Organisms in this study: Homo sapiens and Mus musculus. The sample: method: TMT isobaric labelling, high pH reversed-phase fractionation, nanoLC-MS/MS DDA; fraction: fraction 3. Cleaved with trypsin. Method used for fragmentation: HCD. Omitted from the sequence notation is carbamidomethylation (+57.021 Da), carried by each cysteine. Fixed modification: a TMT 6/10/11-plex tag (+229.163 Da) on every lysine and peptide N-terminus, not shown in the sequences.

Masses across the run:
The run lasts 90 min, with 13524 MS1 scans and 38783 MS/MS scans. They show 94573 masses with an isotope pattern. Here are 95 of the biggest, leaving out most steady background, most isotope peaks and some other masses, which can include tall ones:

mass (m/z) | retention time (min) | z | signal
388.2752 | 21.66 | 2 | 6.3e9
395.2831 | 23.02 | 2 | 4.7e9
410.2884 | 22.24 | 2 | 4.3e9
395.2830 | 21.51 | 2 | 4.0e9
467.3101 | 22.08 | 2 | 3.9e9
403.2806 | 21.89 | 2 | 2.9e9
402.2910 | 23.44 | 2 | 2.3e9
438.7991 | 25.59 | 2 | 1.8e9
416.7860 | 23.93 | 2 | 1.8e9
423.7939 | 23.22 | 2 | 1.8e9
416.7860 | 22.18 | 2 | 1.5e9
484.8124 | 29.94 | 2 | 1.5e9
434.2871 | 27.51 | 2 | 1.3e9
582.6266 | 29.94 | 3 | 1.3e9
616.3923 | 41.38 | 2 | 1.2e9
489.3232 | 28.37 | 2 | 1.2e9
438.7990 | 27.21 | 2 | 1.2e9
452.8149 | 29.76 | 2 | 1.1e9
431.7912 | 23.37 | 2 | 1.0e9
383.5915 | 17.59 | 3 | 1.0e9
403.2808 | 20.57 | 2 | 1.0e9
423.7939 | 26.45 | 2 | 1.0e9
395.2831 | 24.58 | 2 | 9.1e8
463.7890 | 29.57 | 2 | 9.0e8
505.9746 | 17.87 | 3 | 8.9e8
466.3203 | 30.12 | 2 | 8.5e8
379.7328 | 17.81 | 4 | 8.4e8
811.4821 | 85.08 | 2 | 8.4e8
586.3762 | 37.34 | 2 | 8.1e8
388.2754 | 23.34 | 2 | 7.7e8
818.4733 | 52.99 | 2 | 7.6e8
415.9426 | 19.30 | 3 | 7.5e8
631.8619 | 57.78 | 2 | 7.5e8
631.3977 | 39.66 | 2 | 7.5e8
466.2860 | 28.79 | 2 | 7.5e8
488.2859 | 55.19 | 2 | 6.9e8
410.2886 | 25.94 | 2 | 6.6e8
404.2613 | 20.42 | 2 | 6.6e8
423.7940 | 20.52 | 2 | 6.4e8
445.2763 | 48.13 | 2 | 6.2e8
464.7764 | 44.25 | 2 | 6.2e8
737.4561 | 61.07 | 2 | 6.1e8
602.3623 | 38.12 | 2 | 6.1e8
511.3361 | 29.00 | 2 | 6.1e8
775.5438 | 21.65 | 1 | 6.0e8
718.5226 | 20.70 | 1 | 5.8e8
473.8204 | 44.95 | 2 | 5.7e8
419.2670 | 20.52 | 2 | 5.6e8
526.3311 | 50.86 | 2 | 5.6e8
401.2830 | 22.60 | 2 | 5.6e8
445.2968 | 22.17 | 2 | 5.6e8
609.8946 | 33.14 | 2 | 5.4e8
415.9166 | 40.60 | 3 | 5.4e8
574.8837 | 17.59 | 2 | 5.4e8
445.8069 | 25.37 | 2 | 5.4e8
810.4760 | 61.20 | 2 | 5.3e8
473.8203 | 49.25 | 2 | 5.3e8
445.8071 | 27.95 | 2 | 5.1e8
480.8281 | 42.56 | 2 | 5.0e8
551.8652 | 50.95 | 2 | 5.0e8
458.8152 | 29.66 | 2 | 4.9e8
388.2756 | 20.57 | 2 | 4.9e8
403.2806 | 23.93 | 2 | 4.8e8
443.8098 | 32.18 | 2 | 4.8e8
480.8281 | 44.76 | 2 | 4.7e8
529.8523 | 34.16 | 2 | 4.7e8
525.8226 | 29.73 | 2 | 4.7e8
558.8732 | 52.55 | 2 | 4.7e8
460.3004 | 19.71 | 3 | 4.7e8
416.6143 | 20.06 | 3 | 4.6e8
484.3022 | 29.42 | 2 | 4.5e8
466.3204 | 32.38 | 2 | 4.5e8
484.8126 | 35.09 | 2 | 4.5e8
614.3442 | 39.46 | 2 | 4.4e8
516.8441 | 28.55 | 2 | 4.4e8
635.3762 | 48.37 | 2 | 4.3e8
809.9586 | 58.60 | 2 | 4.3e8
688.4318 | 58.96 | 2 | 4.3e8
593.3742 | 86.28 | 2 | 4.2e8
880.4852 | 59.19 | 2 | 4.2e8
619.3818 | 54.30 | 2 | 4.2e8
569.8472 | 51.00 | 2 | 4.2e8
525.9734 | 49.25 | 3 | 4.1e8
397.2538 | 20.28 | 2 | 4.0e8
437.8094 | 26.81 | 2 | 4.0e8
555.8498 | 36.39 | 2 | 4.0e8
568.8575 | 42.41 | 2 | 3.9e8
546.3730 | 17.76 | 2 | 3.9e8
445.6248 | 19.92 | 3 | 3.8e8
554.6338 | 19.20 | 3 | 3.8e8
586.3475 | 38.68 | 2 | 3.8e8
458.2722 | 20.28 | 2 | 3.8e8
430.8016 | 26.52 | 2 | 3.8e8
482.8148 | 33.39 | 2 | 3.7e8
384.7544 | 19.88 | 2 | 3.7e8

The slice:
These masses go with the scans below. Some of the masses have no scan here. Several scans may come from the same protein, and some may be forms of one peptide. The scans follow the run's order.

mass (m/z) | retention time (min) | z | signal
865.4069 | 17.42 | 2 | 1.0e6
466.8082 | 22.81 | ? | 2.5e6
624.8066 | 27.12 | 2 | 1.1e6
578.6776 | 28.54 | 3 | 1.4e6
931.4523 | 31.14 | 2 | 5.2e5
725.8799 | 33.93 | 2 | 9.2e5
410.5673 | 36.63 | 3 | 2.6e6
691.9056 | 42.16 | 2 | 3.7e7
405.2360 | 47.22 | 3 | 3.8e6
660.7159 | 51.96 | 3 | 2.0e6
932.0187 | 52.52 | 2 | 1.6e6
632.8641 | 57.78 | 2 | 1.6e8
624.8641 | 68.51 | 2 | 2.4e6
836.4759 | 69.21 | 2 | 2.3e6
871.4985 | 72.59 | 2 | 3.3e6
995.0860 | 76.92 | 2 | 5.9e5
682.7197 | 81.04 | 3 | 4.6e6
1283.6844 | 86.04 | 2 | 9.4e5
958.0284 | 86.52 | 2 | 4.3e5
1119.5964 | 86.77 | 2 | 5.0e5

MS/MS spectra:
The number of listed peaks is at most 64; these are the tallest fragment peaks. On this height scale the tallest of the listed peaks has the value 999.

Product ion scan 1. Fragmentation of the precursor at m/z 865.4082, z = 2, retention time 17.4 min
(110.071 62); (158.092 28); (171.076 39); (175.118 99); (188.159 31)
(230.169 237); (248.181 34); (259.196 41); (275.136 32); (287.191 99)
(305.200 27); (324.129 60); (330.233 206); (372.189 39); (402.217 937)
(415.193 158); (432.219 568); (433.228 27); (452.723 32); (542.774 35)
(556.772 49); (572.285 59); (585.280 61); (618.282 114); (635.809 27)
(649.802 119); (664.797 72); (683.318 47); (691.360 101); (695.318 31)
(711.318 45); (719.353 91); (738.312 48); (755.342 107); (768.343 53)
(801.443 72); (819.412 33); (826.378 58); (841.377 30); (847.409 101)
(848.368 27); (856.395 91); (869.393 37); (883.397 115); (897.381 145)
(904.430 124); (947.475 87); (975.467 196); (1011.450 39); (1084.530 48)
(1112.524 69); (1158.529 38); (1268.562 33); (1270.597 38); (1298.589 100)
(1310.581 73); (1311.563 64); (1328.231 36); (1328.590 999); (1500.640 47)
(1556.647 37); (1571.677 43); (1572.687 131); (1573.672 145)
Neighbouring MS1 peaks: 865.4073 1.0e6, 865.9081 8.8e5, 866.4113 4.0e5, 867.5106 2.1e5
Possible sequences:
1. GDP[Oxidation]GFQGAHGEP[Oxidation]GSR	75%
Assigned peaks:
(110.071 62) immonium H; (158.092 28) y1-NH3; (171.076 39) int(P[Oxidation]G); (175.118 99) y1; (188.159 31) ?
(230.169 237) intact tag; (248.181 34) ?; (259.196 41) a1; (275.136 32) ?; (287.191 99) b1
(305.200 27) ?; (324.129 60) int(HGE); (330.233 206) ?; (372.189 39) ?; (402.217 937) b2
(415.193 158) y4-NH3; (432.219 568) y4; (433.228 27) ?; (452.723 32) ?; (542.774 35) ?
(556.772 49) b9++; (572.285 59) b4; (585.280 61) b10++; (618.282 114) y6; (635.809 27) ?
(649.802 119) b11++; (664.797 72) y13++; (683.318 47) ?; (691.360 101) a5; (695.318 31) ?
(711.318 45) ?; (719.353 91) b5; (738.312 48) y7-NH3; (755.342 107) y7; (768.343 53) ?
(801.443 72) ?; (819.412 33) a6; (826.378 58) y8; (841.377 30) ?; (847.409 101) b6
(848.368 27) ?; (856.395 91) parent-H2O++; (869.393 37) ?; (883.397 115) y9; (897.381 145) ?
(904.430 124) b7; (947.475 87) a8; (975.467 196) b8; (1011.450 39) y10; (1084.530 48) a9
(1112.524 69) b9; (1158.529 38) y11; (1268.562 33) ?; (1270.597 38) a11; (1298.589 100) b11
(1310.581 73) y13-H2O; (1311.563 64) y13-NH3; (1328.231 36) ?; (1328.590 999) y13; (1500.640 47) ?
(1556.647 37) ?; (1571.677 43) ?; (1572.687 131) ?; (1573.672 145) ?

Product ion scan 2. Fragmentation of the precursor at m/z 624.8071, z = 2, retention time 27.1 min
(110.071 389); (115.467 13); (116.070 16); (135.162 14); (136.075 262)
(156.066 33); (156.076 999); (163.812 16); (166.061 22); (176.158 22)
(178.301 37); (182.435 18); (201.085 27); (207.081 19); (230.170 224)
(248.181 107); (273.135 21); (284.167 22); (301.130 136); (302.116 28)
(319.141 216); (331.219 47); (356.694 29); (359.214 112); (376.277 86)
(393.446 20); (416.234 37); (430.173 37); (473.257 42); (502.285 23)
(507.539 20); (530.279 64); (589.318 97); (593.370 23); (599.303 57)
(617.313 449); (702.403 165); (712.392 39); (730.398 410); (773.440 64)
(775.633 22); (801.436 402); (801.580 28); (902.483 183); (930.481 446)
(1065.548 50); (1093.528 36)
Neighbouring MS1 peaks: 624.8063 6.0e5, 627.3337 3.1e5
Possible sequences:
1. EGGGSLAEYH	99%
Assigned peaks:
(110.071 389) immonium H; (115.467 13) ?; (116.070 16) ?; (135.162 14) ?; (136.075 262) immonium Y
(156.066 33) ?; (156.076 999) y1; (163.812 16) ?; (166.061 22) ?; (176.158 22) ?
(178.301 37) ?; (182.435 18) ?; (201.085 27) ?; (207.081 19) ?; (230.170 224) intact tag
(248.181 107) ?; (273.135 21) ?; (284.167 22) ?; (301.130 136) y2-H2O; (302.116 28) ?
(319.141 216) y2; (331.219 47) a1; (356.694 29) ?; (359.214 112) b1; (376.277 86) ?
(393.446 20) ?; (416.234 37) b2; (430.173 37) y3-H2O; (473.257 42) b3; (502.285 23) a4
(507.539 20) ?; (530.279 64) b4; (589.318 97) a5; (593.370 23) ?; (599.303 57) b5-H2O
(617.313 449) b5; (702.403 165) a6; (712.392 39) b6-H2O; (730.398 410) b6; (773.440 64) a7
(775.633 22) ?; (801.436 402) b7; (801.580 28) ?; (902.483 183) a8; (930.481 446) b8
(1065.548 50) a9; (1093.528 36) b9

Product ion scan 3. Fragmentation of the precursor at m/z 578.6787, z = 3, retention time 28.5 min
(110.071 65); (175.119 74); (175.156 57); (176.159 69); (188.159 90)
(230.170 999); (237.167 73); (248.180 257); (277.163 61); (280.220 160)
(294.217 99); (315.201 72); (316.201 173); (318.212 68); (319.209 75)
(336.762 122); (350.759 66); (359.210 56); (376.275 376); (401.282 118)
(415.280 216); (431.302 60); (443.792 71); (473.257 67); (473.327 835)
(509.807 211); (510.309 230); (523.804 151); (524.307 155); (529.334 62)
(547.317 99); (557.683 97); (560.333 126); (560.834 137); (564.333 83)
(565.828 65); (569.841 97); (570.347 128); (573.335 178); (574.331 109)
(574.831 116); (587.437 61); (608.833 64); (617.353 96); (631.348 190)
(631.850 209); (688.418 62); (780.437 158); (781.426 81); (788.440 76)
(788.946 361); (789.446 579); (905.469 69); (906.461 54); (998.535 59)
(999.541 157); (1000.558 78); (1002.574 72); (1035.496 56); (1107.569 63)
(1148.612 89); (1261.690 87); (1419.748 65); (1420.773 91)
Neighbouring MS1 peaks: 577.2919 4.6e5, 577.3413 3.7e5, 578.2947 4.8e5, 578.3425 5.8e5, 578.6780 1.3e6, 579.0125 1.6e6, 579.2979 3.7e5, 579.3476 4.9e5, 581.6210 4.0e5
Possible sequences:
1. KLEGCTNPK	99%
Assigned peaks:
(110.071 65) ?; (175.119 74) ?; (175.156 57) ?; (176.159 69) ?; (188.159 90) ?
(230.170 999) intact tag; (237.167 73) y2++; (248.180 257) ?; (277.163 61) ?; (280.220 160) ?
(294.217 99) b1++; (315.201 72) ?; (316.201 173) ?; (318.212 68) ?; (319.209 75) ?
(336.762 122) ?; (350.759 66) b2++; (359.210 56) ?; (376.275 376) y1; (401.282 118) ?
(415.280 216) b3++; (431.302 60) ?; (443.792 71) b4++; (473.257 67) ?; (473.327 835) y2
(509.807 211) ?; (510.309 230) ?; (523.804 151) b5++; (524.307 155) b5++ iso1; (529.334 62) ?
(547.317 99) ?; (557.683 97) ?; (560.333 126) ?; (560.834 137) ?; (564.333 83) ?
(565.828 65) ?; (569.841 97) ?; (570.347 128) y3-NH3; (573.335 178) ?; (574.331 109) b6++
(574.831 116) b6++ iso1; (587.437 61) ?; (608.833 64) ?; (617.353 96) ?; (631.348 190) b7++
(631.850 209) b7++ iso1; (688.418 62) y4; (780.437 158) ?; (781.426 81) ?; (788.440 76) ?
(788.946 361) ?; (789.446 579) ?; (905.469 69) y6; (906.461 54) ?; (998.535 59) ?
(999.541 157) ?; (1000.558 78) ?; (1002.574 72) ?; (1035.496 56) ?; (1107.569 63) ?
(1148.612 89) ?; (1261.690 87) b7; (1419.748 65) ?; (1420.773 91) ?

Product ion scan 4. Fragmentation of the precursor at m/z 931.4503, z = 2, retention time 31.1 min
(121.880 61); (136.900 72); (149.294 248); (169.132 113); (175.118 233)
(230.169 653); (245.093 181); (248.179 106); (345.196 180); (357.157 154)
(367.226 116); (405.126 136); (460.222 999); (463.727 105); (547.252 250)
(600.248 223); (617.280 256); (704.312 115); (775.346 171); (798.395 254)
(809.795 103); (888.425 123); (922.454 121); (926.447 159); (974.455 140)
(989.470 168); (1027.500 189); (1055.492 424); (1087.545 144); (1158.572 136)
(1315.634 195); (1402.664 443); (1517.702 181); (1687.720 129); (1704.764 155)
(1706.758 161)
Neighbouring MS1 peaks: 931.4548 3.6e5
Possible sequences:
1. DDSPTQTLASPNACR	99%
Assigned peaks:
(121.880 61) ?; (136.900 72) ?; (149.294 248) ?; (169.132 113) ?; (175.118 233) y1
(230.169 653) intact tag; (245.093 181) ?; (248.179 106) ?; (345.196 180) b1; (357.157 154) ?
(367.226 116) ?; (405.126 136) ?; (460.222 999) b2; (463.727 105) ?; (547.252 250) b3
(600.248 223) y5-NH3; (617.280 256) y5; (704.312 115) y6; (775.346 171) y7; (798.395 254) ?
(809.795 103) ?; (888.425 123) y8; (922.454 121) parent-H2O++; (926.447 159) ?; (974.455 140) b7
(989.470 168) y9; (1027.500 189) ?; (1055.492 424) ?; (1087.545 144) b8; (1158.572 136) b9
(1315.634 195) y12; (1402.664 443) y13; (1517.702 181) y14; (1687.720 129) ?; (1704.764 155) ?
(1706.758 161) ?

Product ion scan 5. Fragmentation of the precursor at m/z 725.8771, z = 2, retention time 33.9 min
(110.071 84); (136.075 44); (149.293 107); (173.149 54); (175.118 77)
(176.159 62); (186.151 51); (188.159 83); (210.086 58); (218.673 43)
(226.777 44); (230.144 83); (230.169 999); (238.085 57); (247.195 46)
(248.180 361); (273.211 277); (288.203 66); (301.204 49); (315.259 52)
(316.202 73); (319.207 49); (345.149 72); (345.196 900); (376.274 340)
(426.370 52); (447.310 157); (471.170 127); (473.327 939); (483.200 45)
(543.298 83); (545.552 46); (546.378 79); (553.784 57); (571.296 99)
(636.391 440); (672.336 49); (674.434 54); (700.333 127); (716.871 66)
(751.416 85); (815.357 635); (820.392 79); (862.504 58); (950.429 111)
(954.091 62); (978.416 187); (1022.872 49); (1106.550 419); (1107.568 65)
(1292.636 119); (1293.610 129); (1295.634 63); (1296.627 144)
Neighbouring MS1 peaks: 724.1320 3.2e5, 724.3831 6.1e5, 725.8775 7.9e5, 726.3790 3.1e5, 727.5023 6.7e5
Possible sequences:
1. DPEEDYPK	99%
Assigned peaks:
(110.071 84) ?; (136.075 44) immonium Y; (149.293 107) ?; (173.149 54) ?; (175.118 77) ?
(176.159 62) ?; (186.151 51) ?; (188.159 83) ?; (210.086 58) ?; (218.673 43) ?
(226.777 44) ?; (230.144 83) ?; (230.169 999) intact tag; (238.085 57) ?; (247.195 46) ?
(248.180 361) ?; (273.211 277) ?; (288.203 66) ?; (301.204 49) ?; (315.259 52) ?
(316.202 73) ?; (319.207 49) ?; (345.149 72) ?; (345.196 900) b1; (376.274 340) y1
(426.370 52) ?; (447.310 157) ?; (471.170 127) int(PEED); (473.327 939) y2; (483.200 45) ?
(543.298 83) a3; (545.552 46) ?; (546.378 79) ?; (553.784 57) y7++; (571.296 99) b3
(636.391 440) y3; (672.336 49) a4; (674.434 54) ?; (700.333 127) b4; (716.871 66) parent-H2O++
(751.416 85) y4; (815.357 635) b5; (820.392 79) ?; (862.504 58) ?; (950.429 111) a6
(954.091 62) ?; (978.416 187) b6; (1022.872 49) ?; (1106.550 419) y7; (1107.568 65) ?
(1292.636 119) ?; (1293.610 129) ?; (1295.634 63) ?; (1296.627 144) ?

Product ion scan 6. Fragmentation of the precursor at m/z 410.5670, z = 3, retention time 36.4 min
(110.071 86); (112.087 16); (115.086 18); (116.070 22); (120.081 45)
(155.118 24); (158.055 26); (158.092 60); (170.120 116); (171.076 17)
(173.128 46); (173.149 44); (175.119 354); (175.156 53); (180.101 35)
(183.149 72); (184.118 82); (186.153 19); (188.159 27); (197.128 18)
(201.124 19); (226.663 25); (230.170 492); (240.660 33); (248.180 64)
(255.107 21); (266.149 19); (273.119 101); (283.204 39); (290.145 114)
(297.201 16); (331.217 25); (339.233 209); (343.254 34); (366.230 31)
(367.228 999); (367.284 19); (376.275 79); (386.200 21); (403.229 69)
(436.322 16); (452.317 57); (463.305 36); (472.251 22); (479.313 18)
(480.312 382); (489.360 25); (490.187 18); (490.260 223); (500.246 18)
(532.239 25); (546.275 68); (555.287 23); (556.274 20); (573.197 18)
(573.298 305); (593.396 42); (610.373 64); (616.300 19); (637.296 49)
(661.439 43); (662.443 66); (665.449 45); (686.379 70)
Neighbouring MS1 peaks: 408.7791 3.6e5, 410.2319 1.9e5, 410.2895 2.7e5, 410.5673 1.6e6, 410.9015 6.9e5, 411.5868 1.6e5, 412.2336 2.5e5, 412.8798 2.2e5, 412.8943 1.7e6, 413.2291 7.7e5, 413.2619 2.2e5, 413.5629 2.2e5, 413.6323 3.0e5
Possible sequences:
1. HLLM[Oxidation]SIDR	99%
Assigned peaks:
(110.071 86) immonium H; (112.087 16) immonium R-NH3; (115.086 18) ?; (116.070 22) ?; (120.081 45) ?
(155.118 24) ?; (158.055 26) ?; (158.092 60) y1-NH3; (170.120 116) ?; (171.076 17) ?
(173.128 46) int(SI-CO); (173.149 44) ?; (175.119 354) y1; (175.156 53) ?; (180.101 35) ?
(183.149 72) ?; (184.118 82) b1++; (186.153 19) ?; (188.159 27) ?; (197.128 18) ?
(201.124 19) int(SI); (226.663 25) ?; (230.170 492) intact tag; (240.660 33) b2++; (248.180 64) ?
(255.107 21) ?; (266.149 19) ?; (273.119 101) y2-NH3; (283.204 39) ?; (290.145 114) y2
(297.201 16) b3++; (331.217 25) ?; (339.233 209) a1; (343.254 34) ?; (366.230 31) ?
(367.228 999) b1; (367.284 19) ?; (376.275 79) ?; (386.200 21) y3-NH3; (403.229 69) y3
(436.322 16) ?; (452.317 57) a2; (463.305 36) ?; (472.251 22) y4-H2O; (479.313 18) ?
(480.312 382) b2; (489.360 25) ?; (490.187 18) ?; (490.260 223) y4; (500.246 18) ?
(532.239 25) ?; (546.275 68) ?; (555.287 23) ?; (556.274 20) ?; (573.197 18) ?
(573.298 305) y5-CH4SO; (593.396 42) b3; (610.373 64) ?; (616.300 19) ?; (637.296 49) y5
(661.439 43) ?; (662.443 66) ?; (665.449 45) ?; (686.379 70) y6-CH4SO

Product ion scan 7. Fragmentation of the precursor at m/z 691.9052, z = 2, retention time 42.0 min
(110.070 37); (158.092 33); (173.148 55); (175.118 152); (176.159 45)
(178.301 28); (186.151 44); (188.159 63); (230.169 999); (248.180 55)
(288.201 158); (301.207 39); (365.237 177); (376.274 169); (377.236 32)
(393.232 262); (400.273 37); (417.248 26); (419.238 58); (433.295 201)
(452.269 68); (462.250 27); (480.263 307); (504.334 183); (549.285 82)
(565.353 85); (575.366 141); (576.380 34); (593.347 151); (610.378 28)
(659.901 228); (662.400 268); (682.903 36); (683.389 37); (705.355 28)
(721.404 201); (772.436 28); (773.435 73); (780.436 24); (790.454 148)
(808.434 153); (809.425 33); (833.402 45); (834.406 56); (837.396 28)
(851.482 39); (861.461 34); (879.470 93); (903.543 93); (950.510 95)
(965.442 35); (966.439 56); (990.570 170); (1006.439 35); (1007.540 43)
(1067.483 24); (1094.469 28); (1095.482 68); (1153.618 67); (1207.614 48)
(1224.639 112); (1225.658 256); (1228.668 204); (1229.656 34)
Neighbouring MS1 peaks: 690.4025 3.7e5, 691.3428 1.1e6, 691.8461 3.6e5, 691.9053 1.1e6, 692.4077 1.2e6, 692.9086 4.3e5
Possible sequences:
1. YSLQSAAGK	99%
Assigned peaks:
(110.070 37) ?; (158.092 33) ?; (173.148 55) ?; (175.118 152) ?; (176.159 45) ?
(178.301 28) ?; (186.151 44) ?; (188.159 63) ?; (230.169 999) intact tag; (248.180 55) ?
(288.201 158) ?; (301.207 39) ?; (365.237 177) a1; (376.274 169) y1; (377.236 32) ?
(393.232 262) b1; (400.273 37) ?; (417.248 26) ?; (419.238 58) ?; (433.295 201) y2
(452.269 68) y7++; (462.250 27) b2-H2O; (480.263 307) b2; (504.334 183) y3; (549.285 82) ?
(565.353 85) a3; (575.366 141) y4; (576.380 34) ?; (593.347 151) b3; (610.378 28) ?
(659.901 228) ?; (662.400 268) y5; (682.903 36) parent-H2O++; (683.389 37) parent-NH3++; (705.355 28) ?
(721.404 201) b4; (772.436 28) ?; (773.435 73) y6-NH3; (780.436 24) a5; (790.454 148) y6
(808.434 153) b5; (809.425 33) ?; (833.402 45) ?; (834.406 56) ?; (837.396 28) ?
(851.482 39) a6; (861.461 34) b6-H2O; (879.470 93) b6; (903.543 93) y7; (950.510 95) b7
(965.442 35) ?; (966.439 56) ?; (990.570 170) y8; (1006.439 35) ?; (1007.540 43) b8
(1067.483 24) ?; (1094.469 28) ?; (1095.482 68) ?; (1153.618 67) ?; (1207.614 48) ?
(1224.639 112) ?; (1225.658 256) ?; (1228.668 204) ?; (1229.656 34) ?

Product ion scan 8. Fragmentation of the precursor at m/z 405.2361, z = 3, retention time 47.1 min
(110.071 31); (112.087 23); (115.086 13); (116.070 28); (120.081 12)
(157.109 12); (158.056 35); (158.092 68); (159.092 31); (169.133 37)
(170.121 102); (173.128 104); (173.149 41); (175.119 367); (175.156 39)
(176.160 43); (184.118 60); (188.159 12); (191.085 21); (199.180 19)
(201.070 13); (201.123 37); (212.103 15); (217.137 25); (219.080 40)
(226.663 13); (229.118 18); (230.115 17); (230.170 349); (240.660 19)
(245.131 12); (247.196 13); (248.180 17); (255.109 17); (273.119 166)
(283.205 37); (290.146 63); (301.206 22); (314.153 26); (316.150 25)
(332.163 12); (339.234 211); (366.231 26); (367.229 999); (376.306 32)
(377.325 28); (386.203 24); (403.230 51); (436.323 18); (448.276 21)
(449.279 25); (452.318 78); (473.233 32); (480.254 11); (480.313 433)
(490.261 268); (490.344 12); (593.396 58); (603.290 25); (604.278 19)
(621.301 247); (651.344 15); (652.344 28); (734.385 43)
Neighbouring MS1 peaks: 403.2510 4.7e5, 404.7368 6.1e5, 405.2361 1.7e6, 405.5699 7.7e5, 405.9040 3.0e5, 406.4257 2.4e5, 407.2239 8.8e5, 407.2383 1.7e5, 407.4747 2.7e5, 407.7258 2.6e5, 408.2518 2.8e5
Against scan 6, the neutral mass is about 15.99 Da lighter. Shared peaks include that scan's b1++, b2, b2++, b3, y1, y2, y3 and y4. Shifted by that mass: scan 6's y5 to 621.30.
Possible sequences:
1. HLLMSIDR	99%
Assigned peaks:
(110.071 31) immonium H; (112.087 23) immonium R-NH3; (115.086 13) ?; (116.070 28) ?; (120.081 12) ?
(157.109 12) y1-H2O; (158.056 35) ?; (158.092 68) y1-NH3; (159.092 31) ?; (169.133 37) ?
(170.121 102) ?; (173.128 104) int(SI-CO); (173.149 41) ?; (175.119 367) y1; (175.156 39) ?
(176.160 43) ?; (184.118 60) b1++; (188.159 12) ?; (191.085 21) int(MS-CO); (199.180 19) ?
(201.070 13) int(MS-H2O); (201.123 37) int(SI); (212.103 15) ?; (217.137 25) int(LM-CO); (219.080 40) int(MS)
(226.663 13) ?; (229.118 18) int(ID); (230.115 17) ?; (230.170 349) intact tag; (240.660 19) b2++
(245.131 12) int(LM); (247.196 13) ?; (248.180 17) ?; (255.109 17) ?; (273.119 166) y2-NH3
(283.205 37) ?; (290.146 63) y2; (301.206 22) ?; (314.153 26) int(LMS-H2O); (316.150 25) int(SID)
(332.163 12) int(LMS); (339.234 211) a1; (366.231 26) ?; (367.229 999) b1; (376.306 32) ?
(377.325 28) ?; (386.203 24) y3-NH3; (403.230 51) y3; (436.323 18) ?; (448.276 21) ?
(449.279 25) ?; (452.318 78) a2; (473.233 32) y4-NH3; (480.254 11) ?; (480.313 433) b2
(490.261 268) y4; (490.344 12) ?; (593.396 58) b3; (603.290 25) y5-H2O; (604.278 19) y5-NH3
(621.301 247) y5; (651.344 15) ?; (652.344 28) ?; (734.385 43) y6

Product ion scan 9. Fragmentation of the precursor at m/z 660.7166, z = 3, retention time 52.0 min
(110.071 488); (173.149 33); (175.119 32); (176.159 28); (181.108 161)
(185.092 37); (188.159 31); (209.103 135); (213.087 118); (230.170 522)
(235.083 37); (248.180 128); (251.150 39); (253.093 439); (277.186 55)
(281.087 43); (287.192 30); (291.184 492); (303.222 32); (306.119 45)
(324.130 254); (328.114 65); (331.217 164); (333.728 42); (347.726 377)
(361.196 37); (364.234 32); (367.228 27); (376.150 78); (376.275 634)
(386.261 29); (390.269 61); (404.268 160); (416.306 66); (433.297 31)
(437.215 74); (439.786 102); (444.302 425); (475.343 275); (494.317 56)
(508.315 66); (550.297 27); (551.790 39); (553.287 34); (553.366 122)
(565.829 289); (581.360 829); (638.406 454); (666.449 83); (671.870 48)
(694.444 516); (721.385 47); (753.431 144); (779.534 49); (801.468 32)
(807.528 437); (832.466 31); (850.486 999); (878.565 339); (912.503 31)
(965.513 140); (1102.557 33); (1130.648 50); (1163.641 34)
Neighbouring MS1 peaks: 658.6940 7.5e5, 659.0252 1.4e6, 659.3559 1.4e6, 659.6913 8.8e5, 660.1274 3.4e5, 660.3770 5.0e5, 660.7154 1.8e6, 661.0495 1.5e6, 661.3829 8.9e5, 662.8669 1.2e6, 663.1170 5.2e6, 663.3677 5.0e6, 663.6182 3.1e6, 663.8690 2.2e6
Possible sequences:
1. TIHLLAHDPDYVK	99%
Assigned peaks:
(110.071 488) immonium H; (173.149 33) ?; (175.119 32) ?; (176.159 28) ?; (181.108 161) int(AH-CO)
(185.092 37) int(DP-CO); (188.159 31) ?; (209.103 135) int(AH); (213.087 118) int(DP); (230.170 522) intact tag
(235.083 37) ?; (248.180 128) ?; (251.150 39) int(IH); (253.093 439) int(HD); (277.186 55) ?
(281.087 43) ?; (287.192 30) ?; (291.184 492) b3++; (303.222 32) a1; (306.119 45) ?
(324.130 254) int(AHD); (328.114 65) int(DPD); (331.217 164) b1; (333.728 42) ?; (347.726 377) b4++
(361.196 37) ?; (364.234 32) int(IHL); (367.228 27) ?; (376.150 78) int(PDY); (376.275 634) y1
(386.261 29) ?; (390.269 61) ?; (404.268 160) b5++; (416.306 66) a2; (433.297 31) ?
(437.215 74) int(LAHD); (439.786 102) b6++; (444.302 425) b2; (475.343 275) y2; (494.317 56) ?
(508.315 66) b7++; (550.297 27) ?; (551.790 39) y7++; (553.287 34) ?; (553.366 122) a3
(565.829 289) b8++; (581.360 829) b3; (638.406 454) y3; (666.449 83) a4; (671.870 48) b10++
(694.444 516) b4; (721.385 47) ?; (753.431 144) y4; (779.534 49) a5; (801.468 32) ?
(807.528 437) b5; (832.466 31) ?; (850.486 999) y5; (878.565 339) b6; (912.503 31) ?
(965.513 140) y6; (1102.557 33) ?; (1130.648 50) b8; (1163.641 34) ?

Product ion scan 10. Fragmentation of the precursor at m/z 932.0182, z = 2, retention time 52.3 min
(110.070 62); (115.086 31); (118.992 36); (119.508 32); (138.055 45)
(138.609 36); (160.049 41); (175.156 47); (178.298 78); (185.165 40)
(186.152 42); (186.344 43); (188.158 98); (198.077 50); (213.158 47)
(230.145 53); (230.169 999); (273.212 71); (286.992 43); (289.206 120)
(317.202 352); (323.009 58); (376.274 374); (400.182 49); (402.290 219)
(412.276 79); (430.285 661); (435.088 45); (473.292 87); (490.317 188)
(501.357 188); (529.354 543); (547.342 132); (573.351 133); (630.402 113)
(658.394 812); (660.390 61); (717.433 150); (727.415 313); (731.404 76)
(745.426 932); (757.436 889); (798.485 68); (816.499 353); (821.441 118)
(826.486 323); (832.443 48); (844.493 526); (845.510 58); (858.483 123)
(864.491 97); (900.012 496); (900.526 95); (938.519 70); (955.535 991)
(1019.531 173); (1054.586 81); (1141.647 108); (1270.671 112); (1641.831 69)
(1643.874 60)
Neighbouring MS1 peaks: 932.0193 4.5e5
Possible sequences:
1. SLVESVPTPSM[Oxidation]NK	99%
Assigned peaks:
(110.070 62) ?; (115.086 31) ?; (118.992 36) ?; (119.508 32) ?; (138.055 45) ?
(138.609 36) ?; (160.049 41) ?; (175.156 47) ?; (178.298 78) ?; (185.165 40) int(LV-CO)
(186.152 42) ?; (186.344 43) ?; (188.158 98) ?; (198.077 50) ?; (213.158 47) int(LV)
(230.145 53) ?; (230.169 999) intact tag; (273.212 71) ?; (286.992 43) ?; (289.206 120) a1
(317.202 352) b1; (323.009 58) ?; (376.274 374) y1; (400.182 49) ?; (402.290 219) a2
(412.276 79) b2-H2O; (430.285 661) b2; (435.088 45) ?; (473.292 87) y2-NH3; (490.317 188) y2
(501.357 188) a3; (529.354 543) b3; (547.342 132) ?; (573.351 133) y3-CH4SO; (630.402 113) a4
(658.394 812) b4; (660.390 61) y4-CH4SO; (717.433 150) a5; (727.415 313) b5-H2O; (731.404 76) ?
(745.426 932) b5; (757.436 889) y5-CH4SO; (798.485 68) ?; (816.499 353) a6; (821.441 118) y5
(826.486 323) b6-H2O; (832.443 48) ?; (844.493 526) b6; (845.510 58) ?; (858.483 123) y6-CH4SO
(864.491 97) ?; (900.012 496) parent-CH4SO++; (900.526 95) ?; (938.519 70) ?; (955.535 991) y7-CH4SO
(1019.531 173) y7; (1054.586 81) ?; (1141.647 108) ?; (1270.671 112) y10-CH4SO; (1641.831 69) ?
(1643.874 60) ?

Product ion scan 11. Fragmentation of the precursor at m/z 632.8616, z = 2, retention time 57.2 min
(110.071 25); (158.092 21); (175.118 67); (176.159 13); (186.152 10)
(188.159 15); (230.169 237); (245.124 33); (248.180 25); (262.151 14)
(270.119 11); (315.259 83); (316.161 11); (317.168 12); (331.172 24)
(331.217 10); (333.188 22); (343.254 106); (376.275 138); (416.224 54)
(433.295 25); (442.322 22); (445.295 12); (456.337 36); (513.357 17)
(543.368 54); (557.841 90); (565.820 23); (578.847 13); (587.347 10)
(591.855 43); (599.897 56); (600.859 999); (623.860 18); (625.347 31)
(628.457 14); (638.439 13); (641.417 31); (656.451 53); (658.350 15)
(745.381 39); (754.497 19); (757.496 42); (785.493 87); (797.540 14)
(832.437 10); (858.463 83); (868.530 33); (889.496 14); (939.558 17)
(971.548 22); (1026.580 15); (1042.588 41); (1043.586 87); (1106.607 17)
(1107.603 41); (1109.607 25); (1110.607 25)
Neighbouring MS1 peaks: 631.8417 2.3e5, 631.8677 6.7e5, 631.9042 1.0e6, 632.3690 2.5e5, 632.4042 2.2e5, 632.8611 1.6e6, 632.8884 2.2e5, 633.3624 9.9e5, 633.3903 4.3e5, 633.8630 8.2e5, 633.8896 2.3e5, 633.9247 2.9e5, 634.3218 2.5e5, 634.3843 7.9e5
Possible sequences:
1. ILSLEM[Oxidation]ASR	99%
Assigned peaks:
(110.071 25) ?; (158.092 21) y1-NH3; (175.118 67) y1; (176.159 13) ?; (186.152 10) ?
(188.159 15) ?; (230.169 237) intact tag; (245.124 33) y2-NH3; (248.180 25) ?; (262.151 14) y2
(270.119 11) ?; (315.259 83) a1; (316.161 11) y3-NH3; (317.168 12) ?; (331.172 24) ?
(331.217 10) ?; (333.188 22) y3; (343.254 106) b1; (376.275 138) ?; (416.224 54) y4-CH4SO
(433.295 25) ?; (442.322 22) ?; (445.295 12) ?; (456.337 36) b2; (513.357 17) ?
(543.368 54) b3; (557.841 90) ?; (565.820 23) ?; (578.847 13) ?; (587.347 10) ?
(591.855 43) ?; (599.897 56) ?; (600.859 999) parent-CH4SO++; (623.860 18) ?; (625.347 31) ?
(628.457 14) a4; (638.439 13) b4-H2O; (641.417 31) ?; (656.451 53) b4; (658.350 15) y6-CH4SO
(745.381 39) y7-CH4SO; (754.497 19) ?; (757.496 42) a5; (785.493 87) b5; (797.540 14) ?
(832.437 10) ?; (858.463 83) y8-CH4SO; (868.530 33) b6-CH4SO; (889.496 14) ?; (939.558 17) ?
(971.548 22) ?; (1026.580 15) ?; (1042.588 41) ?; (1043.586 87) ?; (1106.607 17) ?
(1107.603 41) ?; (1109.607 25) ?; (1110.607 25) ?

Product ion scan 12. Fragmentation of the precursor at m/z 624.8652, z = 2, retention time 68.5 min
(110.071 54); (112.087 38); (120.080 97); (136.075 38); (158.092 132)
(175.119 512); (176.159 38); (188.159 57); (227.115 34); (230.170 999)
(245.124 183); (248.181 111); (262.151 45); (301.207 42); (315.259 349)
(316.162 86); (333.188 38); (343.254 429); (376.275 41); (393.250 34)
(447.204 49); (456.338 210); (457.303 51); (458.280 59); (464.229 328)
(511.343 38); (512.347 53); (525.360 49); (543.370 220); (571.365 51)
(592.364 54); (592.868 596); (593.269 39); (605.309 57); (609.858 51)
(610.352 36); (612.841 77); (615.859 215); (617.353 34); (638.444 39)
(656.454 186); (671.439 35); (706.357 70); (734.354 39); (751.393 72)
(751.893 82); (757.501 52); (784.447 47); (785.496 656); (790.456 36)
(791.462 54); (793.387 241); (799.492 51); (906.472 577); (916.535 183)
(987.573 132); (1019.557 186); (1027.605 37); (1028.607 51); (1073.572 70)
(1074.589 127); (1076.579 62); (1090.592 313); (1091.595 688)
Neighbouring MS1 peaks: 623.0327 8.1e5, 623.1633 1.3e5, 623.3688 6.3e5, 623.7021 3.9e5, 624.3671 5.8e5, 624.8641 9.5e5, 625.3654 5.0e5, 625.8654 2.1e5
Relative to scan 11, the neutral mass is about 15.99 Da lighter. The peaks in common include that scan's b1, b2, b3, b4, b5, y1, y2 and y3.
Possible sequences:
1. ILSLEMASR	99%
Assigned peaks:
(110.071 54) ?; (112.087 38) immonium R-NH3; (120.080 97) ?; (136.075 38) ?; (158.092 132) y1-NH3
(175.119 512) y1; (176.159 38) ?; (188.159 57) ?; (227.115 34) ?; (230.170 999) intact tag
(245.124 183) y2-NH3; (248.181 111) ?; (262.151 45) y2; (301.207 42) ?; (315.259 349) a1
(316.162 86) y3-NH3; (333.188 38) y3; (343.254 429) b1; (376.275 41) ?; (393.250 34) ?
(447.204 49) y4-NH3; (456.338 210) b2; (457.303 51) ?; (458.280 59) ?; (464.229 328) y4
(511.343 38) ?; (512.347 53) ?; (525.360 49) b3-H2O; (543.370 220) b3; (571.365 51) ?
(592.364 54) ?; (592.868 596) ?; (593.269 39) y5; (605.309 57) ?; (609.858 51) ?
(610.352 36) ?; (612.841 77) ?; (615.859 215) parent-H2O++; (617.353 34) ?; (638.444 39) b4-H2O
(656.454 186) b4; (671.439 35) ?; (706.357 70) y6; (734.354 39) ?; (751.393 72) ?
(751.893 82) ?; (757.501 52) a5; (784.447 47) ?; (785.496 656) b5; (790.456 36) ?
(791.462 54) ?; (793.387 241) y7; (799.492 51) ?; (906.472 577) y8; (916.535 183) b6
(987.573 132) b7; (1019.557 186) ?; (1027.605 37) ?; (1028.607 51) ?; (1073.572 70) ?
(1074.589 127) ?; (1076.579 62) ?; (1090.592 313) ?; (1091.595 688) ?

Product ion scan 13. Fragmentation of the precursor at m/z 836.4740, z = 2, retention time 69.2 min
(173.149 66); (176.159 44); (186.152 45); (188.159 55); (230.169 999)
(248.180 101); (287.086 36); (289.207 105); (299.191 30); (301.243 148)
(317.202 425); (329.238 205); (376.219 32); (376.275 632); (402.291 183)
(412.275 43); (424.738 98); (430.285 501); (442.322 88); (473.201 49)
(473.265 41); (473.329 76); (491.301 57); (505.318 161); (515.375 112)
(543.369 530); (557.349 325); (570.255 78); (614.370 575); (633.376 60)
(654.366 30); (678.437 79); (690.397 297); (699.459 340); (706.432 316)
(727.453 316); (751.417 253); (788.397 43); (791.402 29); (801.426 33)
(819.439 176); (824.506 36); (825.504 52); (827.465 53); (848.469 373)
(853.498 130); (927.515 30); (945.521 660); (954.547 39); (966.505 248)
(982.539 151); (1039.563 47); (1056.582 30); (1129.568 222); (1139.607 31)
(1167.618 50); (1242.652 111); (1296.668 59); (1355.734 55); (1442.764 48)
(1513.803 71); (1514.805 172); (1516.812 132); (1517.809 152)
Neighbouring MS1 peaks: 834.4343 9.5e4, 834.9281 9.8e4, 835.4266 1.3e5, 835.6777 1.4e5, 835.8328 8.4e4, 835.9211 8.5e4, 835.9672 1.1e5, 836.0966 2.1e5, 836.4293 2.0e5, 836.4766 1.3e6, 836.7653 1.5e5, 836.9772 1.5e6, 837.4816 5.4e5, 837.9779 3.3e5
Possible sequences:
1. SLLYFEGQEK	99%
Assigned peaks:
(173.149 66) ?; (176.159 44) ?; (186.152 45) ?; (188.159 55) ?; (230.169 999) intact tag
(248.180 101) ?; (287.086 36) ?; (289.207 105) a1; (299.191 30) ?; (301.243 148) ?
(317.202 425) b1; (329.238 205) ?; (376.219 32) ?; (376.275 632) y1; (402.291 183) a2
(412.275 43) b2-H2O; (424.738 98) ?; (430.285 501) b2; (442.322 88) ?; (473.201 49) ?
(473.265 41) ?; (473.329 76) ?; (491.301 57) ?; (505.318 161) y2; (515.375 112) a3
(543.369 530) b3; (557.349 325) ?; (570.255 78) ?; (614.370 575) ?; (633.376 60) y3
(654.366 30) ?; (678.437 79) a4; (690.397 297) y4; (699.459 340) ?; (706.432 316) b4
(727.453 316) ?; (751.417 253) ?; (788.397 43) ?; (791.402 29) ?; (801.426 33) y5-H2O
(819.439 176) y5; (824.506 36) ?; (825.504 52) a5; (827.465 53) parent-H2O++; (848.469 373) ?
(853.498 130) b5; (927.515 30) ?; (945.521 660) ?; (954.547 39) a6; (966.505 248) y6
(982.539 151) b6; (1039.563 47) b7; (1056.582 30) ?; (1129.568 222) y7; (1139.607 31) ?
(1167.618 50) b8; (1242.652 111) y8; (1296.668 59) b9; (1355.734 55) y9; (1442.764 48) ?
(1513.803 71) ?; (1514.805 172) ?; (1516.812 132) ?; (1517.809 152) ?

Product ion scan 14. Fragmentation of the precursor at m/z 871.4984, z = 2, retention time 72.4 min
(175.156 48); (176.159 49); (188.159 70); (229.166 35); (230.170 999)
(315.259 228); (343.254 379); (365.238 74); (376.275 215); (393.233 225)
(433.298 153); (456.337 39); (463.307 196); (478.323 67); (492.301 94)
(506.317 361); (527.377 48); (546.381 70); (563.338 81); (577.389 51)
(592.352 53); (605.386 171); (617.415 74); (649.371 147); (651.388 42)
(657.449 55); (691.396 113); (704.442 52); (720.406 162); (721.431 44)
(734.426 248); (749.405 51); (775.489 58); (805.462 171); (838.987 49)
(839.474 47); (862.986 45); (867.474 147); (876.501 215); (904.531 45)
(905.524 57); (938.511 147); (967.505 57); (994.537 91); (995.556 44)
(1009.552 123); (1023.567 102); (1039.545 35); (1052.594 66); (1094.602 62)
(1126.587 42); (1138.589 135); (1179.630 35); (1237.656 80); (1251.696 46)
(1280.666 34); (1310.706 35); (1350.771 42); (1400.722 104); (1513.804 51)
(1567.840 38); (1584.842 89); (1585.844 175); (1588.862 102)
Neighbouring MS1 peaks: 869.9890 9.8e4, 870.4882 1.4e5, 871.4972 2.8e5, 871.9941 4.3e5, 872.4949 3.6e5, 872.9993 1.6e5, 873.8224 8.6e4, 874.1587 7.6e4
Possible sequences:
1. YVAQFEASALGK	99%
Assigned peaks:
(175.156 48) ?; (176.159 49) ?; (188.159 70) ?; (229.166 35) ?; (230.170 999) intact tag
(315.259 228) ?; (343.254 379) ?; (365.238 74) a1; (376.275 215) y1; (393.233 225) b1
(433.298 153) y2; (456.337 39) ?; (463.307 196) ?; (478.323 67) ?; (492.301 94) b2
(506.317 361) ?; (527.377 48) ?; (546.381 70) y3; (563.338 81) b3; (577.389 51) ?
(592.352 53) ?; (605.386 171) ?; (617.415 74) y4; (649.371 147) ?; (651.388 42) ?
(657.449 55) ?; (691.396 113) b4; (704.442 52) y5; (720.406 162) ?; (721.431 44) ?
(734.426 248) ?; (749.405 51) ?; (775.489 58) y6; (805.462 171) ?; (838.987 49) ?
(839.474 47) ?; (862.986 45) parent-NH3++; (867.474 147) ?; (876.501 215) ?; (904.531 45) y7
(905.524 57) ?; (938.511 147) ?; (967.505 57) b6; (994.537 91) ?; (995.556 44) ?
(1009.552 123) ?; (1023.567 102) ?; (1039.545 35) ?; (1052.594 66) ?; (1094.602 62) ?
(1126.587 42) ?; (1138.589 135) ?; (1179.630 35) ?; (1237.656 80) ?; (1251.696 46) ?
(1280.666 34) ?; (1310.706 35) ?; (1350.771 42) ?; (1400.722 104) ?; (1513.804 51) ?
(1567.840 38) ?; (1584.842 89) ?; (1585.844 175) ?; (1588.862 102) ?

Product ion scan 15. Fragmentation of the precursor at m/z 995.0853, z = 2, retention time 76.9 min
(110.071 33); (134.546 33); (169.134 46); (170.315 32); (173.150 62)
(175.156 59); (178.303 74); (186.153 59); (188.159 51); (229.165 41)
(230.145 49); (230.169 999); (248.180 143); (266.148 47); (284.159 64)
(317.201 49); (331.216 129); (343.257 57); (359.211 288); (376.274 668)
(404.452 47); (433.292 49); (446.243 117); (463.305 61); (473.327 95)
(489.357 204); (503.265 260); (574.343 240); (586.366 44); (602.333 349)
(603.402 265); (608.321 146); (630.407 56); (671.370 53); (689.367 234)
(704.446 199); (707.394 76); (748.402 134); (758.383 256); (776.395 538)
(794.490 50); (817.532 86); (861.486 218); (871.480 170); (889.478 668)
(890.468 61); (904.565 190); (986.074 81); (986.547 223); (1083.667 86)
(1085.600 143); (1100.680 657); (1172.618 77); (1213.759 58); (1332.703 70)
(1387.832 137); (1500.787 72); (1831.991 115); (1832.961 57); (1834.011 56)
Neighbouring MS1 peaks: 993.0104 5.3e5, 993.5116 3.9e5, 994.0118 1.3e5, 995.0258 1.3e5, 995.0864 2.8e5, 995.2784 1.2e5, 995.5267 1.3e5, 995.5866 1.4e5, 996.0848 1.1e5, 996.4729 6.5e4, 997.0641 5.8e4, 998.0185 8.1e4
Possible sequences:
1. ESGVSSLPVSLTNIK	99%
Assigned peaks:
(110.071 33) ?; (134.546 33) ?; (169.134 46) ?; (170.315 32) ?; (173.150 62) ?
(175.156 59) ?; (178.303 74) ?; (186.153 59) ?; (188.159 51) ?; (229.165 41) ?
(230.145 49) ?; (230.169 999) intact tag; (248.180 143) ?; (266.148 47) int(PVS-H2O); (284.159 64) int(PVS)
(317.201 49) ?; (331.216 129) a1; (343.257 57) ?; (359.211 288) b1; (376.274 668) y1
(404.452 47) ?; (433.292 49) ?; (446.243 117) b2; (463.305 61) ?; (473.327 95) ?
(489.357 204) y2; (503.265 260) b3; (574.343 240) ?; (586.366 44) ?; (602.333 349) b4
(603.402 265) y3; (608.321 146) ?; (630.407 56) ?; (671.370 53) ?; (689.367 234) b5
(704.446 199) y4; (707.394 76) ?; (748.402 134) a6; (758.383 256) b6-H2O; (776.395 538) b6
(794.490 50) ?; (817.532 86) y5; (861.486 218) a7; (871.480 170) ?; (889.478 668) b7
(890.468 61) ?; (904.565 190) y6; (986.074 81) parent-H2O++; (986.547 223) ?; (1083.667 86) y8-NH3
(1085.600 143) b9; (1100.680 657) y8; (1172.618 77) ?; (1213.759 58) y9; (1332.703 70) ?
(1387.832 137) y11; (1500.787 72) ?; (1831.991 115) ?; (1832.961 57) ?; (1834.011 56) ?

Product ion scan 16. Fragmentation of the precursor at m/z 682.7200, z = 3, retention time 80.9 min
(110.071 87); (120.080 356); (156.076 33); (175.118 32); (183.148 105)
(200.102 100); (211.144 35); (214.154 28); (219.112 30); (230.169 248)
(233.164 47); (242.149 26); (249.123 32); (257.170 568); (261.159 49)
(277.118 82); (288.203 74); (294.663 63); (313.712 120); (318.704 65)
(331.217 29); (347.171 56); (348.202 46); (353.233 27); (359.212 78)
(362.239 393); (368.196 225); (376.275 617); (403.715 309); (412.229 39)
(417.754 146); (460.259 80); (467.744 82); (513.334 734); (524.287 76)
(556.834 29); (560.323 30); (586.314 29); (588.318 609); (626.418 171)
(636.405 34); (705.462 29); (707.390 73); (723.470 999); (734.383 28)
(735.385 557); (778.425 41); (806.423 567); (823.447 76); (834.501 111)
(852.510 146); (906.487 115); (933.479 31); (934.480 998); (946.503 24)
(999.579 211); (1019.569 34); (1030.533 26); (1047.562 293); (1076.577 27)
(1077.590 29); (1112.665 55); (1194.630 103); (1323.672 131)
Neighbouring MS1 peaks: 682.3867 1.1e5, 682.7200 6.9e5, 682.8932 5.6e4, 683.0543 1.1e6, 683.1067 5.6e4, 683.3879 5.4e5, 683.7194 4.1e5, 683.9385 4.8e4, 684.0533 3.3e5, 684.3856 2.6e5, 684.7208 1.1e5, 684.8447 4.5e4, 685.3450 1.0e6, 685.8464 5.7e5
Possible sequences:
1. ETQFAQIFEPLHK	99%
Assigned peaks:
(110.071 87) immonium H; (120.080 356) immonium F; (156.076 33) ?; (175.118 32) ?; (183.148 105) int(PL-CO)
(200.102 100) int(AQ); (211.144 35) int(PL); (214.154 28) int(QI-CO); (219.112 30) int(FA); (230.169 248) intact tag
(233.164 47) int(IF-CO); (242.149 26) int(QI); (249.123 32) int(FE-CO); (257.170 568) y2++; (261.159 49) int(IF)
(277.118 82) int(FE); (288.203 74) ?; (294.663 63) ?; (313.712 120) y3++; (318.704 65) ?
(331.217 29) a1; (347.171 56) int(QFA); (348.202 46) int(PLH); (353.233 27) ?; (359.212 78) b1
(362.239 393) y4++; (368.196 225) ?; (376.275 617) y1; (403.715 309) ?; (412.229 39) ?
(417.754 146) y5-H2O++; (460.259 80) b2; (467.744 82) ?; (513.334 734) y2; (524.287 76) ?
(556.834 29) y7++; (560.323 30) a3; (586.314 29) ?; (588.318 609) b3; (626.418 171) y3
(636.405 34) ?; (705.462 29) y4-H2O; (707.390 73) a4; (723.470 999) y4; (734.383 28) ?
(735.385 557) b4; (778.425 41) a5; (806.423 567) b5; (823.447 76) ?; (834.501 111) y5-H2O
(852.510 146) y5; (906.487 115) a6; (933.479 31) ?; (934.480 998) b6; (946.503 24) ?
(999.579 211) y6; (1019.569 34) a7; (1030.533 26) b7-NH3; (1047.562 293) b7; (1076.577 27) ?
(1077.590 29) ?; (1112.665 55) y7; (1194.630 103) b8; (1323.672 131) b9

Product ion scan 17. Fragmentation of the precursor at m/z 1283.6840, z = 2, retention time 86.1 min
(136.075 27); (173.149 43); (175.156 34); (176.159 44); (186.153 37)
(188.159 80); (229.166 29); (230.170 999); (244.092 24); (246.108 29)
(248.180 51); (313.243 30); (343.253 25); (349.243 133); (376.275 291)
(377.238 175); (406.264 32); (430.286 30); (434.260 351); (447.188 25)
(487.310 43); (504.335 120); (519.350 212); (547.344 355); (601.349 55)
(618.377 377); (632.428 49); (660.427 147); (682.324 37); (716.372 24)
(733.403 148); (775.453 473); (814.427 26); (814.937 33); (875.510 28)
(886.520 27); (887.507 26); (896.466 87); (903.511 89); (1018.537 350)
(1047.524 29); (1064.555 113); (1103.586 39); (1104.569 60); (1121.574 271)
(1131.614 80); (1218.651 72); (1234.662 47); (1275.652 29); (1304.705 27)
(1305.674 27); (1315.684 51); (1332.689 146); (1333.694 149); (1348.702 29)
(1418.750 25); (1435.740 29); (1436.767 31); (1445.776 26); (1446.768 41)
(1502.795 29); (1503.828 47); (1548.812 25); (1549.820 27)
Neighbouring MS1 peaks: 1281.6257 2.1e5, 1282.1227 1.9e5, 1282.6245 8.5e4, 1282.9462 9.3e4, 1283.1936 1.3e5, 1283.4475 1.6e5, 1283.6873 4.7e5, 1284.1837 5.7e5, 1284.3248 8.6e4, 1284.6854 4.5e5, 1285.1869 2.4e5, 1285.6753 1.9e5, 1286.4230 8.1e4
Possible sequences:
1. FGLLDQDLSNIGPAYDNQK	99%
Assigned peaks:
(136.075 27) immonium Y; (173.149 43) ?; (175.156 34) ?; (176.159 44) ?; (186.153 37) ?
(188.159 80) ?; (229.166 29) ?; (230.170 999) intact tag; (244.092 24) int(DQ); (246.108 29) ?
(248.180 51) ?; (313.243 30) ?; (343.253 25) ?; (349.243 133) a1; (376.275 291) y1
(377.238 175) b1; (406.264 32) a2; (430.286 30) ?; (434.260 351) b2; (447.188 25) int(PAYD)
(487.310 43) y2-NH3; (504.335 120) y2; (519.350 212) a3; (547.344 355) b3; (601.349 55) y3-NH3
(618.377 377) y3; (632.428 49) a4; (660.427 147) b4; (682.324 37) ?; (716.372 24) y4-NH3
(733.403 148) y4; (775.453 473) b5; (814.427 26) ?; (814.937 33) ?; (875.510 28) ?
(886.520 27) ?; (887.507 26) ?; (896.466 87) y5; (903.511 89) b6; (1018.537 350) b7
(1047.524 29) y7-NH3; (1064.555 113) y7; (1103.586 39) ?; (1104.569 60) ?; (1121.574 271) y8
(1131.614 80) b8; (1218.651 72) b9; (1234.662 47) y9; (1275.652 29) ?; (1304.705 27) a10
(1305.674 27) ?; (1315.684 51) b10-NH3; (1332.689 146) b10; (1333.694 149) b10 iso1; (1348.702 29) y10
(1418.750 25) ?; (1435.740 29) y11; (1436.767 31) ?; (1445.776 26) b11; (1446.768 41) b11 iso1
(1502.795 29) b12; (1503.828 47) ?; (1548.812 25) y12; (1549.820 27) y12 iso1

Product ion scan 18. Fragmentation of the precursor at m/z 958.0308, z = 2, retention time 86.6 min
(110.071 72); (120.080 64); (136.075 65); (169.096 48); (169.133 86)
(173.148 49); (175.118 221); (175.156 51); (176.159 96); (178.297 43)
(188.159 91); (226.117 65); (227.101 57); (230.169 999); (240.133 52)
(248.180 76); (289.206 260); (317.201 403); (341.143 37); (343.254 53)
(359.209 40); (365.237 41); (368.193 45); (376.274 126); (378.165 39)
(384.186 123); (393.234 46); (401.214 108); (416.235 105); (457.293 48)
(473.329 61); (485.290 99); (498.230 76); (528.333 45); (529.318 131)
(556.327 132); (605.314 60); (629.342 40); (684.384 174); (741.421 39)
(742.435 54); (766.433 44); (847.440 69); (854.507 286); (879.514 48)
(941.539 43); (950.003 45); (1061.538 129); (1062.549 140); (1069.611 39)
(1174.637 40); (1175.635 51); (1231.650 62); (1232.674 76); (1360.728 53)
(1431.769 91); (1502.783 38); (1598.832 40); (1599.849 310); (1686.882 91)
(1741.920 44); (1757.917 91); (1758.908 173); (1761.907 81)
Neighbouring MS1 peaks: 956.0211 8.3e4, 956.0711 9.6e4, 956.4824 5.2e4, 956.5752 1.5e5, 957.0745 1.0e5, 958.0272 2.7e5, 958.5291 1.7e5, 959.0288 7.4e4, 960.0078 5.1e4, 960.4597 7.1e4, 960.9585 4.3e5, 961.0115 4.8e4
Possible sequences:
1. SPAAQYVDLLLNPER	99%
Assigned peaks:
(110.071 72) ?; (120.080 64) ?; (136.075 65) immonium Y; (169.096 48) ?; (169.133 86) ?
(173.148 49) ?; (175.118 221) y1; (175.156 51) ?; (176.159 96) ?; (178.297 43) ?
(188.159 91) ?; (226.117 65) ?; (227.101 57) ?; (230.169 999) intact tag; (240.133 52) int(PAA)
(248.180 76) ?; (289.206 260) a1; (317.201 403) b1; (341.143 37) int(NPE); (343.254 53) ?
(359.209 40) ?; (365.237 41) ?; (368.193 45) int(PAAQ); (376.274 126) ?; (378.165 39) int(YVD)
(384.186 123) y3-NH3; (393.234 46) ?; (401.214 108) y3; (416.235 105) ?; (457.293 48) a3
(473.329 61) ?; (485.290 99) b3; (498.230 76) y4-NH3; (528.333 45) a4; (529.318 131) ?
(556.327 132) b4; (605.314 60) ?; (629.342 40) ?; (684.384 174) b5; (741.421 39) y6
(742.435 54) ?; (766.433 44) ?; (847.440 69) b6; (854.507 286) y7; (879.514 48) ?
(941.539 43) ?; (950.003 45) ?; (1061.538 129) b8; (1062.549 140) b8 iso1; (1069.611 39) ?
(1174.637 40) b9; (1175.635 51) b9 iso1; (1231.650 62) y10; (1232.674 76) ?; (1360.728 53) ?
(1431.769 91) ?; (1502.783 38) ?; (1598.832 40) y14; (1599.849 310) ?; (1686.882 91) ?
(1741.920 44) ?; (1757.917 91) ?; (1758.908 173) ?; (1761.907 81) ?

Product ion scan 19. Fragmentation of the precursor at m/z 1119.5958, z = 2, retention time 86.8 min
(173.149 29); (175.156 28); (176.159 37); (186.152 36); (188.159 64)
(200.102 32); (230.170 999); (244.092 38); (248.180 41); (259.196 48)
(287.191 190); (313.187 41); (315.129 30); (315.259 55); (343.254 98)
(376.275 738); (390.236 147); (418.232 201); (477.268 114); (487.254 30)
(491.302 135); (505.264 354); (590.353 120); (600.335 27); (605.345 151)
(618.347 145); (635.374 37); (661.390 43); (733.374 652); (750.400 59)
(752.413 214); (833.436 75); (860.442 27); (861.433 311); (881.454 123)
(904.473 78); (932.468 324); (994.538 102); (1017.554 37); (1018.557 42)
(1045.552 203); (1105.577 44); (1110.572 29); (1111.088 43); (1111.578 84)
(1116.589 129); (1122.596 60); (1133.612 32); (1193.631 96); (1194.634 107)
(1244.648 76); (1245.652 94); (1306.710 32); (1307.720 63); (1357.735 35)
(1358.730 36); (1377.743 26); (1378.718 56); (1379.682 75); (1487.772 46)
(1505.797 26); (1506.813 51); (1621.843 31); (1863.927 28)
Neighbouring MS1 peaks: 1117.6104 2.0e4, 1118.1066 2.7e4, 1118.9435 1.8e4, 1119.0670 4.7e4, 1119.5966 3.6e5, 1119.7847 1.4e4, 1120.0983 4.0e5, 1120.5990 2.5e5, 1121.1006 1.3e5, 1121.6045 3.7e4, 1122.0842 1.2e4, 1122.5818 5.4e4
Possible sequences:
1. GMSIDQALAQLEFNDK	99%
Assigned peaks:
(173.149 29) ?; (175.156 28) ?; (176.159 37) ?; (186.152 36) ?; (188.159 64) ?
(200.102 32) int(QA); (230.170 999) intact tag; (244.092 38) int(DQ); (248.180 41) ?; (259.196 48) a1
(287.191 190) b1; (313.187 41) int(QAL); (315.129 30) int(DQA); (315.259 55) ?; (343.254 98) ?
(376.275 738) y1; (390.236 147) a2; (418.232 201) b2; (477.268 114) a3; (487.254 30) b3-H2O
(491.302 135) y2; (505.264 354) b3; (590.353 120) a4; (600.335 27) b4-H2O; (605.345 151) y3
(618.347 145) b4; (635.374 37) ?; (661.390 43) ?; (733.374 652) b5; (750.400 59) ?
(752.413 214) y4; (833.436 75) a6; (860.442 27) ?; (861.433 311) b6; (881.454 123) y5
(904.473 78) a7; (932.468 324) b7; (994.538 102) y6; (1017.554 37) a8; (1018.557 42) a8 iso1
(1045.552 203) b8; (1105.577 44) y7-NH3; (1110.572 29) ?; (1111.088 43) parent-NH3++; (1111.578 84) ?
(1116.589 129) b9; (1122.596 60) y7; (1133.612 32) ?; (1193.631 96) y8; (1194.634 107) y8 iso1
(1244.648 76) b10; (1245.652 94) b10 iso1; (1306.710 32) y9; (1307.720 63) ?; (1357.735 35) b11
(1358.730 36) b11 iso1; (1377.743 26) y10; (1378.718 56) ?; (1379.682 75) ?; (1487.772 46) ?
(1505.797 26) ?; (1506.813 51) ?; (1621.843 31) ?; (1863.927 28) ?

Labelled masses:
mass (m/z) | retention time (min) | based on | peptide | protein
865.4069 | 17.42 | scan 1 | GDP[Oxidation]GFQGAHGEP[Oxidation]GSR (uncertain) | Col4a2, if the peptide is right
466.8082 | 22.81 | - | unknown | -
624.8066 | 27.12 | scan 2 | EGGGSLAEYH | APOA1 of Bos taurus, a contaminant
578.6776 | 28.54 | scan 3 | KLEGCTNPK | Shtn1
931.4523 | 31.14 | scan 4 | DDSPTQTLASPNACR | Tbc1d15
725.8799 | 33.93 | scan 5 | DPEEDYPK | Ash2l
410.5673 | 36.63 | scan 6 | HLLM[Oxidation]SIDR | Mrps15
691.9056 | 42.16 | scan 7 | YSLQSAAGK | Pds5b
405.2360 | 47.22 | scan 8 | HLLMSIDR | Mrps15
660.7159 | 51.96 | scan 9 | TIHLLAHDPDYVK | Pds5b
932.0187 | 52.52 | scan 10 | SLVESVPTPSM[Oxidation]NK | Ppa2
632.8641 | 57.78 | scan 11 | ILSLEM[Oxidation]ASR | Mrps15
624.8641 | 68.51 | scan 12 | ILSLEMASR | Mrps15
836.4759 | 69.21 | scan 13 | SLLYFEGQEK | Col4a2
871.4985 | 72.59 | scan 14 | YVAQFEASALGK | APOA1 of Bos taurus, a contaminant
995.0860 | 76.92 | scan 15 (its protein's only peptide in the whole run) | ESGVSSLPVSLTNIK | Znf608 (rests on one peptide)
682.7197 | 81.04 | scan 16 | ETQFAQIFEPLHK | Pds5b
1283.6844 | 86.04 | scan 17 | FGLLDQDLSNIGPAYDNQK | Ash2l
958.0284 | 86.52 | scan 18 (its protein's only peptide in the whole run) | SPAAQYVDLLLNPER | Ero1b (rests on one peptide)
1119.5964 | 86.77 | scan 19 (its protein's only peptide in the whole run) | GMSIDQALAQLEFNDK | Mrpl22 (rests on one peptide)

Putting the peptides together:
- Scans 2 and 14: 2 peptides of Apolipoprotein A-I (APOA1, P15497, Bos taurus), a common contaminant. These scans cover residues 52-63 and 206-215 of its 265 residues.
- Scans 5 and 17: 2 peptides of Set1/Ash2 histone methyltransferase complex subunit ASH2 (Ash2l, Q91X20). These scans cover residues 241-267 of its 623 residues.
- Scans 6, 8, 11 and 12: 2 peptides of Small ribosomal subunit protein uS15m (Mrps15, Q9DC71). These scans cover residues 93-101 and 156-163 of its 258 residues.
- Scans 7, 9 and 16: 3 peptides of Sister chromatid cohesion protein PDS5 homolog B (Pds5b, Q4VA53). These scans cover residues 419-427, 741-753 and 995-1007 of its 1446 residues.